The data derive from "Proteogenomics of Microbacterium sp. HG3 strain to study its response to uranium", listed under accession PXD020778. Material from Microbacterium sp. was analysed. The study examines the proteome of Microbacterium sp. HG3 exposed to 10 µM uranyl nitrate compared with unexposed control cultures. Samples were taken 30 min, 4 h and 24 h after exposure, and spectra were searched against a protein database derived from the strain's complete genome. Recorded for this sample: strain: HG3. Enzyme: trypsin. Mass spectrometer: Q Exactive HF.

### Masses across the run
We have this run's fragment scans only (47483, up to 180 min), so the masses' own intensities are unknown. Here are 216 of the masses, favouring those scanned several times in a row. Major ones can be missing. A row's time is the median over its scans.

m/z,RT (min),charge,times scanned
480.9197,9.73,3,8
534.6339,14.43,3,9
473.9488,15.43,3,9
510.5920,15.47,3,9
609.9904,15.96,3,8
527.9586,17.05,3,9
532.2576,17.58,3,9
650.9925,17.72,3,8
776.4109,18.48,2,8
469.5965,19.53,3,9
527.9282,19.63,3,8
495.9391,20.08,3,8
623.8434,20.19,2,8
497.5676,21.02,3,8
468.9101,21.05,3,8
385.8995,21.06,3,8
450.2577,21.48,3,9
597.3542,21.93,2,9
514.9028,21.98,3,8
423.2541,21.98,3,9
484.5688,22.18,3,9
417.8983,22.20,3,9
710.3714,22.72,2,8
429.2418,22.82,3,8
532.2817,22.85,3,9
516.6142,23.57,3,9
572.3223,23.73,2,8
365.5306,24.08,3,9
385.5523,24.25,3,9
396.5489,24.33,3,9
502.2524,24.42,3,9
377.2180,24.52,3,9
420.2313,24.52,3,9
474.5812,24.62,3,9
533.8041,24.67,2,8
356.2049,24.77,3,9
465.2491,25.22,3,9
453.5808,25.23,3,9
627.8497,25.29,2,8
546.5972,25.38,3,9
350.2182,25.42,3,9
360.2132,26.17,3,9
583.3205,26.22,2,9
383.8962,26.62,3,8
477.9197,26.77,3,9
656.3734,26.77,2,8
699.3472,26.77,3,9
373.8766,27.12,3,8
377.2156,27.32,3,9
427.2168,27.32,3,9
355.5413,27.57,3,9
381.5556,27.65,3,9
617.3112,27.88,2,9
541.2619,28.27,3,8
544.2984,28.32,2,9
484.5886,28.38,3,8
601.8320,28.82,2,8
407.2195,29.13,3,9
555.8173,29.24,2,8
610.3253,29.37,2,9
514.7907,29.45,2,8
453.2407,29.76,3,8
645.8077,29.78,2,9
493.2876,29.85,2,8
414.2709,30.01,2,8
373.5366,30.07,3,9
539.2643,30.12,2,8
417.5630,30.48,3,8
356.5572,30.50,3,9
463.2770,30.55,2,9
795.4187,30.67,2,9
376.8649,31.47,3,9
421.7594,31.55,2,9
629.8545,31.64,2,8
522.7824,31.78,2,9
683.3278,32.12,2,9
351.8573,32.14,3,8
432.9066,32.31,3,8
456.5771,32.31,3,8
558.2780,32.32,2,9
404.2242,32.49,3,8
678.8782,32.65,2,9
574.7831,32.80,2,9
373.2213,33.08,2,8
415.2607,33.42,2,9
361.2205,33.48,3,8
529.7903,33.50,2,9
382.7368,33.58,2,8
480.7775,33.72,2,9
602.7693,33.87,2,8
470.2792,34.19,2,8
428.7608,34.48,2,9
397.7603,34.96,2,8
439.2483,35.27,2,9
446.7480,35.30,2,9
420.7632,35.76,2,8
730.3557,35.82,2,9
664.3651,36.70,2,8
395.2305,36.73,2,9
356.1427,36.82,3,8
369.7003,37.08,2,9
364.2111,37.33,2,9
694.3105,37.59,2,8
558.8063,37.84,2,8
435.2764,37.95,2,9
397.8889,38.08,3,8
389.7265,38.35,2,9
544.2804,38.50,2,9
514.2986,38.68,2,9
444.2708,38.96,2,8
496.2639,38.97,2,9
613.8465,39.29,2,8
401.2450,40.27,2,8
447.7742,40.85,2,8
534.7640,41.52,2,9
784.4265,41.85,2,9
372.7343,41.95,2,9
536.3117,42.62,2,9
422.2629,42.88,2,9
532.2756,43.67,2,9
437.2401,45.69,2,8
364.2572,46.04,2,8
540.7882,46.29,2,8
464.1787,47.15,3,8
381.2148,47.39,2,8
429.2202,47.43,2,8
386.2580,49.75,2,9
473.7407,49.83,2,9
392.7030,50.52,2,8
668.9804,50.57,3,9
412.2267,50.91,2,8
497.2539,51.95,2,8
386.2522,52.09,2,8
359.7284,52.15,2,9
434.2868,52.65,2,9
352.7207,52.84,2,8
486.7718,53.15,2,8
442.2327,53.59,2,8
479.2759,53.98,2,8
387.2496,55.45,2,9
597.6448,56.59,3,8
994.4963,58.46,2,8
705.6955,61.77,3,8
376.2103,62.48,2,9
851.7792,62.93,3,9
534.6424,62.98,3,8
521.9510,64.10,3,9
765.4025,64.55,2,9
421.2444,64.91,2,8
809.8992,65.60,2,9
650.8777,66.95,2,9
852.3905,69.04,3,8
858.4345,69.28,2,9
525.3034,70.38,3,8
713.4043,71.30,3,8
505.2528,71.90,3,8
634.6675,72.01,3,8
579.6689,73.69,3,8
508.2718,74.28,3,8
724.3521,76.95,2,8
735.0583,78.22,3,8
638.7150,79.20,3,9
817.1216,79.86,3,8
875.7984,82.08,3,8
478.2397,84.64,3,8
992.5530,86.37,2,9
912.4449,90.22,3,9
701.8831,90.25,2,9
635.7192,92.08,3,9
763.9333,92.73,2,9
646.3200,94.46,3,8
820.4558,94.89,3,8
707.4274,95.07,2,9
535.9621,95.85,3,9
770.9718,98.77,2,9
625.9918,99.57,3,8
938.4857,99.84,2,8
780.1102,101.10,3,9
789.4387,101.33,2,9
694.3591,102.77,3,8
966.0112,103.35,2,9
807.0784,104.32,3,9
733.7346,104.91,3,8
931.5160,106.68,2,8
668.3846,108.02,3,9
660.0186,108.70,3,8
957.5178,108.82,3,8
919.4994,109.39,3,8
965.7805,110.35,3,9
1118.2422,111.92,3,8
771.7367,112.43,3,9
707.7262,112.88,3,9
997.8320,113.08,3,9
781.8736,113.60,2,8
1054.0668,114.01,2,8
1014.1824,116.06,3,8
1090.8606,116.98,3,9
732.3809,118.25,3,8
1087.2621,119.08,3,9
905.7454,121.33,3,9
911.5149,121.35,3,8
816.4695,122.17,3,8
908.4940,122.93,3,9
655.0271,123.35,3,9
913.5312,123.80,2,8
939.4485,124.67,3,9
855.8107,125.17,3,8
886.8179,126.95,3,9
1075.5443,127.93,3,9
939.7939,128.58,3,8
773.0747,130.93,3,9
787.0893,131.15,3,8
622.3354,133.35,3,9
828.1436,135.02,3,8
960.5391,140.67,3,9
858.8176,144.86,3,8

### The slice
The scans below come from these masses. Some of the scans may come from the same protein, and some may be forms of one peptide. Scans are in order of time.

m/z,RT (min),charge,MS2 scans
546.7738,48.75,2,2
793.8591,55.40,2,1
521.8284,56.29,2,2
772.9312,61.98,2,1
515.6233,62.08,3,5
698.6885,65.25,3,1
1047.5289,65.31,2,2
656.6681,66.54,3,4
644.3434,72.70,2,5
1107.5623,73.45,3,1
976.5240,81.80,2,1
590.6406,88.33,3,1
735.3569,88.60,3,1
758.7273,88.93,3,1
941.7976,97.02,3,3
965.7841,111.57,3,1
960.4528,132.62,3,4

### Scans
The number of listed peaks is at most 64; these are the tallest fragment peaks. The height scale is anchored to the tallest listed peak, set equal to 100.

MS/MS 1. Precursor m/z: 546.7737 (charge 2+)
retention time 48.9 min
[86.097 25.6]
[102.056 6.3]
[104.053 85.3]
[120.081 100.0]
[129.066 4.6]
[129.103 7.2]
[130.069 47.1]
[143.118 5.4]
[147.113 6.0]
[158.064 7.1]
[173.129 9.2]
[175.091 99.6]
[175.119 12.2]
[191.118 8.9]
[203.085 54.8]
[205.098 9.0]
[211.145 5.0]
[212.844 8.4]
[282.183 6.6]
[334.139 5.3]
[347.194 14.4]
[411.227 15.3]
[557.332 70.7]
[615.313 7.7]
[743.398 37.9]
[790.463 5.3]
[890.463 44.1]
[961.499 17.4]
Candidate: MAFGEPLAEK
Confidence: confident, 99%
Other candidates: none found
What each peak is:
immonium F	120.081
a(2)	175.091
immonium M	104.053
y(5)	557.332
b(2)	203.085
y(8)	890.463
y(7)	743.398
immonium L/I	86.097
y(9)	961.499
int. EPLA	411.227
y(3)	347.194
int. FG	205.098
y(1)-H2O	129.103
int. PLA	282.183
immonium E	102.056
y(1)	147.113
int. FGE	334.139
int. PL	211.145

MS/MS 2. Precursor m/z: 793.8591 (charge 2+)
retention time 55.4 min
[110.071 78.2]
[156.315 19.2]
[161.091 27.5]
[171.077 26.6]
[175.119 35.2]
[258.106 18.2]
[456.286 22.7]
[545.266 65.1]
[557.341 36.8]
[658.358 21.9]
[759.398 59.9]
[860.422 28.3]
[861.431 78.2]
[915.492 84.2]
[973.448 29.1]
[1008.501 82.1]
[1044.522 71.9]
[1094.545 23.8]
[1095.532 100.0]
Candidate: unknown

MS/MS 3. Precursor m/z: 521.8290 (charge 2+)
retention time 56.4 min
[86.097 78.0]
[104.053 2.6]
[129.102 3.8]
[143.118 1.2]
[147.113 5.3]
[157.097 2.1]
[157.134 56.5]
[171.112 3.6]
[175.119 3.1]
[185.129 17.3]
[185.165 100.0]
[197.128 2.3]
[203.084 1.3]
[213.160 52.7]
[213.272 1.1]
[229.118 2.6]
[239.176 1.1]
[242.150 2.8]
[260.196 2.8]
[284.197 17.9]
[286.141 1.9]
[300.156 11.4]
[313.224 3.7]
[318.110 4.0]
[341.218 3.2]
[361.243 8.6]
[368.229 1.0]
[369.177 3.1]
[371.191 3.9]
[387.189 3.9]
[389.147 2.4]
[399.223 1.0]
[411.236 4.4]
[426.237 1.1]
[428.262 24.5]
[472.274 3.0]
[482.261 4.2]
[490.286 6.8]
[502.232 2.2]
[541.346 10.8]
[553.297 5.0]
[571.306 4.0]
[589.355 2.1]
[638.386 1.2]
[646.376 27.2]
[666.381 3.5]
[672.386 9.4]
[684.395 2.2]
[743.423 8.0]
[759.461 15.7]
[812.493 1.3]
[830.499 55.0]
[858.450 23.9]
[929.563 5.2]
Candidate: LVALGVETIK
Confidence: confident, 99%
Other candidates: none found
What each peak is:
a(2)	185.165
immonium L/I	86.097
y(8)	830.499
b(2)	213.160
y(6)	646.376
b(3)	284.197
y(7)	759.461
y(3)	361.243
y(4)	490.286
y(1)	147.113
y(9)	929.563
int. GVET	387.189
y(1)-H2O	129.102
int. VA	171.112
int. VALG	341.218
y(4)-H2O	472.274
int. ALG	242.150
y(2)	260.196
int. VE	229.118
y(5)	589.355
int. GV	157.097
int. GVE	286.141
y(8)-H2O	812.493
int. VA-CO	143.118
int. LGVE	399.223
Likely co-fragmented peptide: AIDAMIPVGR/2 at m/z 521.79, with y(1) 175.119, b(2) 185.129, b(3) 300.156, b(4) 371.191, y(4) 428.262, b(5) 502.232, y(5) 541.346, y(6) 672.386, y(7) 743.423, y(8) 858.450

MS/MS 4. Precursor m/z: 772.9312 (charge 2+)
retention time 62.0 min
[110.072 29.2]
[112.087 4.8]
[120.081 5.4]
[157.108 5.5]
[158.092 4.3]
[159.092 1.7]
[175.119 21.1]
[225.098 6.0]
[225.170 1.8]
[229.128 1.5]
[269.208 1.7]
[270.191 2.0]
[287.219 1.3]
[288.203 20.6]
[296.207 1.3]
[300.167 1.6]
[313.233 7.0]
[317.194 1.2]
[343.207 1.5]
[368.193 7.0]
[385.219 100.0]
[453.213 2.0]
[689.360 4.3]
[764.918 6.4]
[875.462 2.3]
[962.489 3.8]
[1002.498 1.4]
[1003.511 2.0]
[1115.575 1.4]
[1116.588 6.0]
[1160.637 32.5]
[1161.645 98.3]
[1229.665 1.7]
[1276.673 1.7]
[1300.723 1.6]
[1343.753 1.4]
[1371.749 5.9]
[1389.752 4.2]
Candidate: RLDPSSQFALIAAR
Confidence: fairly confident, 90%
Other candidates: none found
What each peak is:
b(3)	385.219
y(11)	1160.637
y(1)	175.119
b(3)-NH3	368.193
y(1)-H2O	157.108
immonium F	120.081
immonium R-NH3	112.087
y(1)-NH3	158.092
b(2)	270.191
y(3)-NH3	300.167
y(2)-NH3	229.128
b(9)	1002.498
b(10)	1115.575
y(3)	317.194

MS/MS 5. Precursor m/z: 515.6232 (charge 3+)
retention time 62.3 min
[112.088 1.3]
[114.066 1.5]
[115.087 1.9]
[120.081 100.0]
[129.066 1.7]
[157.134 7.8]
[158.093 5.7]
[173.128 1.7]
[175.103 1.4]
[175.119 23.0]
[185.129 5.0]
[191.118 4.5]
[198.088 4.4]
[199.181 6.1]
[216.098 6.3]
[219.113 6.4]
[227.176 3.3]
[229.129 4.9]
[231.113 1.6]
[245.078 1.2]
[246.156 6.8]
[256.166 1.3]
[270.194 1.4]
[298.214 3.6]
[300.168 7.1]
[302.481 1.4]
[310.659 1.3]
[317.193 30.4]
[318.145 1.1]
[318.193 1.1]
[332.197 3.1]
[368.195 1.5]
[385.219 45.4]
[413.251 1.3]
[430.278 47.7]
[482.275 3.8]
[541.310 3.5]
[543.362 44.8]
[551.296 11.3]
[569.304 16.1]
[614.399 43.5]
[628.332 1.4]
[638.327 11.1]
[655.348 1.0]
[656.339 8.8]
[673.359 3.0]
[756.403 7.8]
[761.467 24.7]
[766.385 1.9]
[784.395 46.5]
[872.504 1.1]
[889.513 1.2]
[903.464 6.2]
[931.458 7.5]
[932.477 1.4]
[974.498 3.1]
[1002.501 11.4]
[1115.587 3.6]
Same neutral mass as scan 4, at another charge and at about the same time. Recurring here: scan 4's b(2), b(3), b(9), b(10), y(1) and y(3).
Candidate: RLDPSSQFALIAAR
Confidence: confident, 99%
Other candidates: none found
What each peak is:
immonium F	120.081
y(4)	430.278
b(7)	784.395
b(3)	385.219
y(5)	543.362
y(6)	614.399
y(3)	317.193
y(7)	761.467
y(1)	175.119
b(5)	569.304
b(9)	1002.501
b(5)-H2O	551.296
b(6)	656.339
a(7)	756.403
int. AL-CO	157.134
b(8)	931.458
y(3)-NH3	300.168
y(2)	246.156
int. FA	219.113
int. SQ	216.098
a(8)	903.464
int. LI-CO	199.181
y(1)-NH3	158.093
int. AL	185.129
y(2)-NH3	229.129
int. FA-CO	191.118
int. SQ-H2O	198.088
b(4)	482.275
int. ALI	298.214
b(10)	1115.587
a(5)	541.310
int. LI	227.176
int. FAL	332.197
b(7)-H2O	766.385
b(3)-NH3	368.195
b(2)	270.194
immonium R-NH3	112.088
y(4)-NH3	413.251
int. IAA	256.166
y(8)-NH3	872.504

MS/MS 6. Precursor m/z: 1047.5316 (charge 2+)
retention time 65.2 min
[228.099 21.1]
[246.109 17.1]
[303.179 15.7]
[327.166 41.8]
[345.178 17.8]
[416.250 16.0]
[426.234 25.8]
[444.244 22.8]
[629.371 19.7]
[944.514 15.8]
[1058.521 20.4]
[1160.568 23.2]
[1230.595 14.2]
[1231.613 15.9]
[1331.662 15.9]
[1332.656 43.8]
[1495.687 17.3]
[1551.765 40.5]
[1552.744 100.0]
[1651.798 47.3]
Candidate: TGSVVVGYTATDAGADAAALGAR
Confidence: fairly confident, 90%
Other candidates: none found
What each peak is:
b(15)-H2O	1332.656
b(4)-H2O	327.166
y(17)	1551.765
b(5)-H2O	426.234
b(5)	444.244
b(3)-H2O	228.099
y(12)	1058.521
y(7)	629.371
b(4)	345.178
b(3)	246.109
a(5)	416.250
y(15)	1331.662
y(3)	303.179
y(14)	1230.595

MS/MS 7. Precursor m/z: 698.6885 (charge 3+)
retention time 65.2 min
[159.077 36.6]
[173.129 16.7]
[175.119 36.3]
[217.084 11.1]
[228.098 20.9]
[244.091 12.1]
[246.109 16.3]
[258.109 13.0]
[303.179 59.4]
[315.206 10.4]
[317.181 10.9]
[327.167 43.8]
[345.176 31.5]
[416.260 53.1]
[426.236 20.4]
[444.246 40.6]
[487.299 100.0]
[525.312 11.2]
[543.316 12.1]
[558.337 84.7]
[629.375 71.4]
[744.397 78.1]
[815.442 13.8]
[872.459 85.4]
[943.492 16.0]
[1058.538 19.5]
The same neutral mass as scan 6, at another charge and at about the same time. The peaks in common include scan 6's b(3), b(4), b(5), y(3), y(7) and y(12).
Candidate: TGSVVVGYTATDAGADAAALGAR
Confidence: confident, 99%
Other candidates: none found
What each peak is:
y(5)	487.299
y(10)	872.459
y(6)	558.337
y(8)	744.397
y(7)	629.375
y(3)	303.179
y(4)	416.260
b(4)-H2O	327.167
b(5)	444.246
b(2)	159.077
y(1)	175.119
b(4)	345.176
b(3)-H2O	228.098
b(5)-H2O	426.236
y(12)	1058.538
b(3)	246.109
y(11)	943.492
y(9)	815.442
int. ADA	258.109
int. DAG	244.091
b(6)	543.316
b(6)-H2O	525.312
int. TD	217.084
a(4)	317.181

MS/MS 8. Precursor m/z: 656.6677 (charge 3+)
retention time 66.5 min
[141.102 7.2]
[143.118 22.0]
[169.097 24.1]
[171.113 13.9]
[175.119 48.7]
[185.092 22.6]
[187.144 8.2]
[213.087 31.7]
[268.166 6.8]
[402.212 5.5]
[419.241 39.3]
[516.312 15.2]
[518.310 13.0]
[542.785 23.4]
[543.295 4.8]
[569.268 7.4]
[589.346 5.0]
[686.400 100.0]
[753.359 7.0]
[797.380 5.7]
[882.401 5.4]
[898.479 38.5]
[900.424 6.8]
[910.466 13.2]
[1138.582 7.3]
Candidate: VAPPTINM(ox)TEPDPAVPFR
Confidence: fairly confident, 90%
Other candidates: none found
What each peak is:
y(6)	686.400
y(1)	175.119
y(3)	419.241
y(8)	898.479
int. PD	213.087
int. AP	169.097
int. PD-CO	185.092
a(2)	143.118
b(2)	171.113
y(4)	518.310
int. AP-CO	141.102
b(3)	268.166
y(3)-NH3	402.212
y(5)	589.346

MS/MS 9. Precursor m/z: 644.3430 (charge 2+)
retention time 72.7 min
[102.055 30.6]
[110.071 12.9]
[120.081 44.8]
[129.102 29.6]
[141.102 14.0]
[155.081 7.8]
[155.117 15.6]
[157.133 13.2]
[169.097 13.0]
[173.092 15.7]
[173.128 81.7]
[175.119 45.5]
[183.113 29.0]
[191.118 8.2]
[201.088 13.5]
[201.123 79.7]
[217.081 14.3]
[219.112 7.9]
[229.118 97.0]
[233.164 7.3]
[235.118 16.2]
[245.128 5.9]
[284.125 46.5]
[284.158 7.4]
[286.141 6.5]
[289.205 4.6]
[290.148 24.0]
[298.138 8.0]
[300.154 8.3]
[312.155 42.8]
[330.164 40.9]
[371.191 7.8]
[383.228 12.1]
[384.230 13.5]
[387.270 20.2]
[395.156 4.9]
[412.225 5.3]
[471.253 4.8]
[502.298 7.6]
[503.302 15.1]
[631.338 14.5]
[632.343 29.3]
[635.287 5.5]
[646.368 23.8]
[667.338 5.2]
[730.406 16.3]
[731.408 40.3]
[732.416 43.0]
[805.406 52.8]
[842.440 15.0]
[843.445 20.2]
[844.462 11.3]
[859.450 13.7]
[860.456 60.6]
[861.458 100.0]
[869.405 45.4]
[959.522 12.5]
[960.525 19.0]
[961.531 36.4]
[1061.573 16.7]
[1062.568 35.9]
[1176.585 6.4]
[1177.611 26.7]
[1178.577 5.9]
Candidate: LDTVEVEDVLR
Confidence: confident, 99%
Other candidates: none found
What each peak is:
b(2)	229.118
a(2)	201.123
y(1)	175.119
b(3)-H2O	312.155
b(3)	330.164
immonium E	102.055
y(3)	387.270
y(6)	730.406
y(5)	631.338
y(7)	859.450
y(4)	502.298
y(8)-NH3++	471.253

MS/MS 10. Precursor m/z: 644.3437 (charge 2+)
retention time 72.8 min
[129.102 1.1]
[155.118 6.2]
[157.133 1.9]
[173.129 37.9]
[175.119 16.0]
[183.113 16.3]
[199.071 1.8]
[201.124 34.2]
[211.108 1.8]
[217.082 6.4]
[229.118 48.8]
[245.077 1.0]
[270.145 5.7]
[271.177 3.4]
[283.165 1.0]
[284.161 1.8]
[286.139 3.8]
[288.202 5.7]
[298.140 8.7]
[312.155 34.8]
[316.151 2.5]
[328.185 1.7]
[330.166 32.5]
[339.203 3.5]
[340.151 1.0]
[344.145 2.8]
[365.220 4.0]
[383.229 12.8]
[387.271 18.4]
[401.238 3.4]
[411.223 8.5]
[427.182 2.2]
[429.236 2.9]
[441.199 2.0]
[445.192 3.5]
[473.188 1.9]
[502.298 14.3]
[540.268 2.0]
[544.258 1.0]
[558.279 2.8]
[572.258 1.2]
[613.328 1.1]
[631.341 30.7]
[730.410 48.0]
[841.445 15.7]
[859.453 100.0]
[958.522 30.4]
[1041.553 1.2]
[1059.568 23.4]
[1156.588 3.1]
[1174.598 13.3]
The same precursor as scan 9 and at about the same time. Recurring here: that scan's b(2), b(3), y(1), y(3), y(4), y(5), y(6) and y(7).
Candidate: LDTVEVEDVLR
Confidence: confident, 99%
Other candidates: none found
What each peak is:
y(7)	859.453
b(2)	229.118
y(6)	730.410
b(3)-H2O	312.155
a(2)	201.124
b(3)	330.166
y(5)	631.341
y(8)	958.522
y(9)	1059.568
y(3)	387.271
y(1)	175.119
y(7)-H2O	841.445
y(4)	502.298
y(10)	1174.598
int. DTV-H2O	298.140
b(4)-H2O	411.223
int. DT	217.082
y(2)	288.202
int. DTVE	445.192
a(4)	401.238
y(2)-NH3	271.177
y(10)-H2O	1156.588
b(4)	429.236
b(5)	558.279
int. VED	344.145
int. DTV	316.151
b(5)-H2O	540.268
int. EVED	473.188
b(2)-H2O	211.108
int. DT-H2O	199.071
int. VEV	328.185
y(9)-H2O	1041.553
y(5)-H2O	613.328
int. ED	245.077

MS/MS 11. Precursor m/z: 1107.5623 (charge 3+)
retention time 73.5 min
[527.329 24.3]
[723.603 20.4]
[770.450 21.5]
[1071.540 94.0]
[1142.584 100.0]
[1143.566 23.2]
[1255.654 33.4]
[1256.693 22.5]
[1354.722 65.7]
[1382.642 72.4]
Candidate: RGVDVDAHGGAEFAPGTAASVVLAGDETAAPAIAR with an M+1 precursor
Confidence: tentative, 60%
Other candidates: none of these (tentative, 40%)
What each peak is:
y(12)	1142.584
y(11)	1071.540
b(14)	1382.642
y(14)	1354.722
y(13)	1255.654
y(5)	527.329
y(8)	770.450

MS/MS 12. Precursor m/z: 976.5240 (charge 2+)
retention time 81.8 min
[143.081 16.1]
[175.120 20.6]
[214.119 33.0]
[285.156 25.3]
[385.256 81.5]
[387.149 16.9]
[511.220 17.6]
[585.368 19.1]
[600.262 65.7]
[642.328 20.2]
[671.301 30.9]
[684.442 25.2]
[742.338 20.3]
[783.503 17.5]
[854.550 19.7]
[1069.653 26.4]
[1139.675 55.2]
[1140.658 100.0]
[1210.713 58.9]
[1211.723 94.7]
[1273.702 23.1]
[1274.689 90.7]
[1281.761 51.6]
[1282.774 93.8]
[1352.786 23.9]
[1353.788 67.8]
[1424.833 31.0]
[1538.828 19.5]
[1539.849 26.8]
Candidate: AAAAEDAAAAADVAVVTVPLR
Confidence: confident, 99%
Other candidates: none found
What each peak is:
y(3)	385.256
b(7)	600.262
y(12)	1210.713
y(11)	1139.675
y(13)	1281.761
b(3)	214.119
b(8)	671.301
b(4)	285.156
y(6)	684.442
y(14)	1352.786
y(1)	175.120
b(9)	742.338
y(8)	854.550
y(16)	1538.828
y(5)	585.368
b(6)-H2O	511.220
y(7)	783.503
int. AAED	387.149
b(2)	143.081

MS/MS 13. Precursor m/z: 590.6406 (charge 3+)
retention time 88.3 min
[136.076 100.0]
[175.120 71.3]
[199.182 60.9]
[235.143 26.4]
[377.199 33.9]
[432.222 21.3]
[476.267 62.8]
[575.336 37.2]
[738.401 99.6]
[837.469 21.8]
Candidate: QFISGAGEAAVYVVMAR with an M+1 precursor
Confidence: fairly confident, 90%
Other candidates: none found
What each peak is:
immonium Y	136.076
y(6)	738.401
y(1)	175.120
y(4)	476.267
y(5)	575.336
y(3)	377.199
y(7)	837.469

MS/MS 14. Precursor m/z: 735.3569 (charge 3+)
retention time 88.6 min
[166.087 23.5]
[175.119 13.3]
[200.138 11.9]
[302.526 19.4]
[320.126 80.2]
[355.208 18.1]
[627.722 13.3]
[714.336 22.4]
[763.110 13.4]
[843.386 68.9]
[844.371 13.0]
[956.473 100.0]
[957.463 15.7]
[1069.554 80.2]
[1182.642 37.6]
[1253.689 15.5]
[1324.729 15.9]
Candidate: DGFVM(ox)GEGAAALILETEEHAK
Confidence: fairly confident, 90%
Other candidates: none found
What each peak is:
y(8)	956.473
b(3)	320.126
y(9)	1069.554
y(7)	843.386
y(10)	1182.642
y(6)	714.336
y(3)	355.208
y(12)	1324.729
y(11)	1253.689
y(2)-H2O	200.138

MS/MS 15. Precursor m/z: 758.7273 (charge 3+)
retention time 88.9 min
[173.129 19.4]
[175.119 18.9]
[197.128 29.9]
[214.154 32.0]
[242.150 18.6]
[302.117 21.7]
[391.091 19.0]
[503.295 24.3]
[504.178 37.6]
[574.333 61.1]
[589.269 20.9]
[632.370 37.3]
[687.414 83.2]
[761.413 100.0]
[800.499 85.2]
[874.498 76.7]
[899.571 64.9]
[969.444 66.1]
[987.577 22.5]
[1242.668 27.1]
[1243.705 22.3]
Candidate: QLLFEHAM(ox)PGM(ox)LLETVSGIR
Confidence: fairly confident, 90%
Other candidates: none found
What each peak is:
y(7)	761.413
y(8)	874.498
b(8)-NH3	969.444
y(6)	632.370
a(2)	214.154
y(9)	987.577
int. M(ox)PG	302.117
y(1)	175.119
b(2)	242.150
Likely co-fragmented peptide: LC(cam)DDLVIIAGGTIR/2 at m/z 758.41, with y(5) 503.295, b(4) 504.178, y(6) 574.333, y(7) 687.414, y(8) 800.499, y(9) 899.571

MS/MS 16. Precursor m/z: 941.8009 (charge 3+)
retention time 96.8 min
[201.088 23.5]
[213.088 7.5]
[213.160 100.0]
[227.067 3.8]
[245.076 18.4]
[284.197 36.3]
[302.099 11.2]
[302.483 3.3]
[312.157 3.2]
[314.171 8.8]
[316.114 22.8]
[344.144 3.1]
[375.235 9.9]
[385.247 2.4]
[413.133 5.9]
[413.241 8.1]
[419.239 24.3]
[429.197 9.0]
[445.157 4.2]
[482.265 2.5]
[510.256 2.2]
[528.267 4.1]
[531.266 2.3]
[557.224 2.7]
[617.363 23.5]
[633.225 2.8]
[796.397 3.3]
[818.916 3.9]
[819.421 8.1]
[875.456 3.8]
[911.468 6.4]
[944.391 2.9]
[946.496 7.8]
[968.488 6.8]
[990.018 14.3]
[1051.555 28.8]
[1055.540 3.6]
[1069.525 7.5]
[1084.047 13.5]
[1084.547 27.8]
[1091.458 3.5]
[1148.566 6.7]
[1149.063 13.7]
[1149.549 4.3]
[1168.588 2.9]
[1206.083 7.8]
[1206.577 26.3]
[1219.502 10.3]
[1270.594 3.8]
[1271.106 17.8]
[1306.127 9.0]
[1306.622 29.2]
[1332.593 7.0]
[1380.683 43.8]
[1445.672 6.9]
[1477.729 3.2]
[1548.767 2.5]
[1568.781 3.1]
Candidate: VLAEDEGMSAALAATAVGDYRDLETVR
Confidence: confident, 99%
Other candidates: none found
What each peak is:
b(2)	213.160
b(3)	284.197
y(8)	1051.555
y(21)++ 13C	1084.547
y(10)-NH3	1206.577
int. AE	201.088
y(5)	617.363
int. AED	316.114
int. ED	245.076
y(19)++	990.018
y(22)++ 13C	1149.063
y(21)++	1084.047
int. DEG	302.099
y(3)	375.235
int. LAED	429.197
y(25)++	1306.127
int. LAE	314.171
b(4)	413.241
y(18)++	946.496
y(23)++	1206.083
y(22)++	1148.566
y(9)-NH3	1149.549
int. AEDE	445.157
b(5)	528.267
y(15)++	818.916
y(24)++	1270.594
y(16)++	875.456
int. ED-H2O	227.067
y(20)++	1055.540
y(13)-NH3	1477.729
y(14)-NH3	1548.767
a(4)	385.247
b(5)-H2O	510.256
Likely co-fragmented peptide: GFASIHESDM(ox)QLIPDVTTAYVDPFR/3 at m/z 942.45, with y(3) 419.239, y(6) 796.397, y(8) 968.488, y(9) 1069.525, b(11) 1219.502, b(12) 1332.593, y(12) 1380.683, b(13) 1445.672

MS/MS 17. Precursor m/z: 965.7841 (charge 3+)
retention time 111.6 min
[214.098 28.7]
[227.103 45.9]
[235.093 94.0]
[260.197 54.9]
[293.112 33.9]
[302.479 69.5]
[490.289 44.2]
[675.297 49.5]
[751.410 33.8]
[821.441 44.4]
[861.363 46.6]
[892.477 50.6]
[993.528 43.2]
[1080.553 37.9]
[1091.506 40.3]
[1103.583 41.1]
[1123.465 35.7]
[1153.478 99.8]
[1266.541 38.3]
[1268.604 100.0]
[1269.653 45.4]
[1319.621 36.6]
Candidate: MMPEYGLDGEYELVTSSTAAM(ox)LTELK
Confidence: fairly confident, 90%
Other candidates: none found
What each peak is:
y(23)++	1268.604
a(2)	235.093
y(2)	260.197
y(8)	892.477
int. PEYGLD	675.297
int. PE	227.103
y(7)	821.441
y(4)	490.289
y(9)	993.528
y(10)	1080.553
b(10)	1123.465
int. EY	293.112

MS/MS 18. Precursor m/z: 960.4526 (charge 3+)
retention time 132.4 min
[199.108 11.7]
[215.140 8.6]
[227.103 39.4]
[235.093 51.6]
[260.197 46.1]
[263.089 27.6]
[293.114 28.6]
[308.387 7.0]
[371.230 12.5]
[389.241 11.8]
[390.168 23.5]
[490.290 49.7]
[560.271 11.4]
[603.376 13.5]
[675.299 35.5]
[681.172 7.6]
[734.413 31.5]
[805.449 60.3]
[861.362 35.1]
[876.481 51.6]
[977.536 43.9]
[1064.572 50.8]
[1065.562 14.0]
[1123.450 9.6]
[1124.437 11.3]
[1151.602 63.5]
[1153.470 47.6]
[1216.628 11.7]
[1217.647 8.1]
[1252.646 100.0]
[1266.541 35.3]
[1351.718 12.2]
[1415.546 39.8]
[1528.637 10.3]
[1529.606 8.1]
Relative to scan 17, the neutral mass is about 15.99 Da lighter. Shared peaks include scan 17's b(10), y(2) and y(4). Shifted by that mass: that scan's y(7) to 805.449, y(8) to 876.481, y(9) to 977.536, y(10) to 1064.572.
Candidate: MMPEYGLDGEYELVTSSTAAMLTELK
Confidence: confident, 99%
Other candidates: none found
What each peak is:
y(12)	1252.646
y(11)	1151.602
y(7)	805.449
a(2)	235.093
y(8)	876.481
y(10)	1064.572
y(4)	490.290
y(2)	260.197
y(9)	977.536
b(12)	1415.546
int. PE	227.103
int. PEYGLD	675.299
y(6)	734.413
int. EY	293.114
b(2)	263.089
int. PEY	390.168
y(5)	603.376
y(3)-H2O	371.230
y(13)	1351.718
y(3)	389.241
int. PE-CO	199.108
int. PEYGL	560.271
b(13)	1528.637
b(10)	1123.450
int. LT	215.140

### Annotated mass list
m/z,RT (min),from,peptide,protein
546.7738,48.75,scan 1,MAFGEPLAEK,Acyl-CoA dehydrogenase family protein (A0AAJ6AML4)
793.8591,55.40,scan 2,not assigned,-
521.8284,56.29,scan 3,LVALGVETIK,-
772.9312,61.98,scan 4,RLDPSSQFALIAAR,3-oxoacyl-[acyl-carrier-protein] synthase 2 (A0AAJ6AT20)
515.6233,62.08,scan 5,RLDPSSQFALIAAR,3-oxoacyl-[acyl-carrier-protein] synthase 2 (A0AAJ6AT20)
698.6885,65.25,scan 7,TGSVVVGYTATDAGADAAALGAR,Universal stress protein (A0ACD4B3Q7)
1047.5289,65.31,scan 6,TGSVVVGYTATDAGADAAALGAR,Universal stress protein (A0ACD4B3Q7)
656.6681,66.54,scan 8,VAPPTINM(ox)TEPDPAVPFR,3-oxoacyl-[acyl-carrier-protein] synthase 2 (A0AAJ6AT20)
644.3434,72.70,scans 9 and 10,LDTVEVEDVLR,-
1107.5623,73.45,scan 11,RGVDVDAHGGAEFAPGTAASVVLAGDETAAPAIAR with an M+1 precursor (uncertain),-
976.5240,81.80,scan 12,AAAAEDAAAAADVAVVTVPLR,-
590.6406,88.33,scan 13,QFISGAGEAAVYVVMAR with an M+1 precursor,Acyl-CoA dehydrogenase family protein (A0AAJ6AML4)
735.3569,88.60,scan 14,DGFVM(ox)GEGAAALILETEEHAK,3-oxoacyl-[acyl-carrier-protein] synthase 2 (A0AAJ6AT20)
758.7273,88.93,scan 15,QLLFEHAM(ox)PGM(ox)LLETVSGIR,Cytidine deaminase (A0AAD3ZY65)
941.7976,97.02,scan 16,VLAEDEGMSAALAATAVGDYRDLETVR,-
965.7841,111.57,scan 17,MMPEYGLDGEYELVTSSTAAM(ox)LTELK,-
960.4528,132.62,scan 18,MMPEYGLDGEYELVTSSTAAMLTELK,-

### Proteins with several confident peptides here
- Scans 1 and 13: 2 peptides of Acyl-CoA dehydrogenase family protein (PWF71_15120, A0AAJ6AML4, Microbacterium maritypicum). These scans cover residues 158-174 and 271-280 of its 401 residues.
- Scans 4, 5, 8 and 14: 3 peptides of 3-oxoacyl-[acyl-carrier-protein] synthase 2 (PWF71_07505, A0AAJ6AT20, Microbacterium maritypicum). These scans cover residues 70-83, 226-246 and 360-377 of its 412 residues.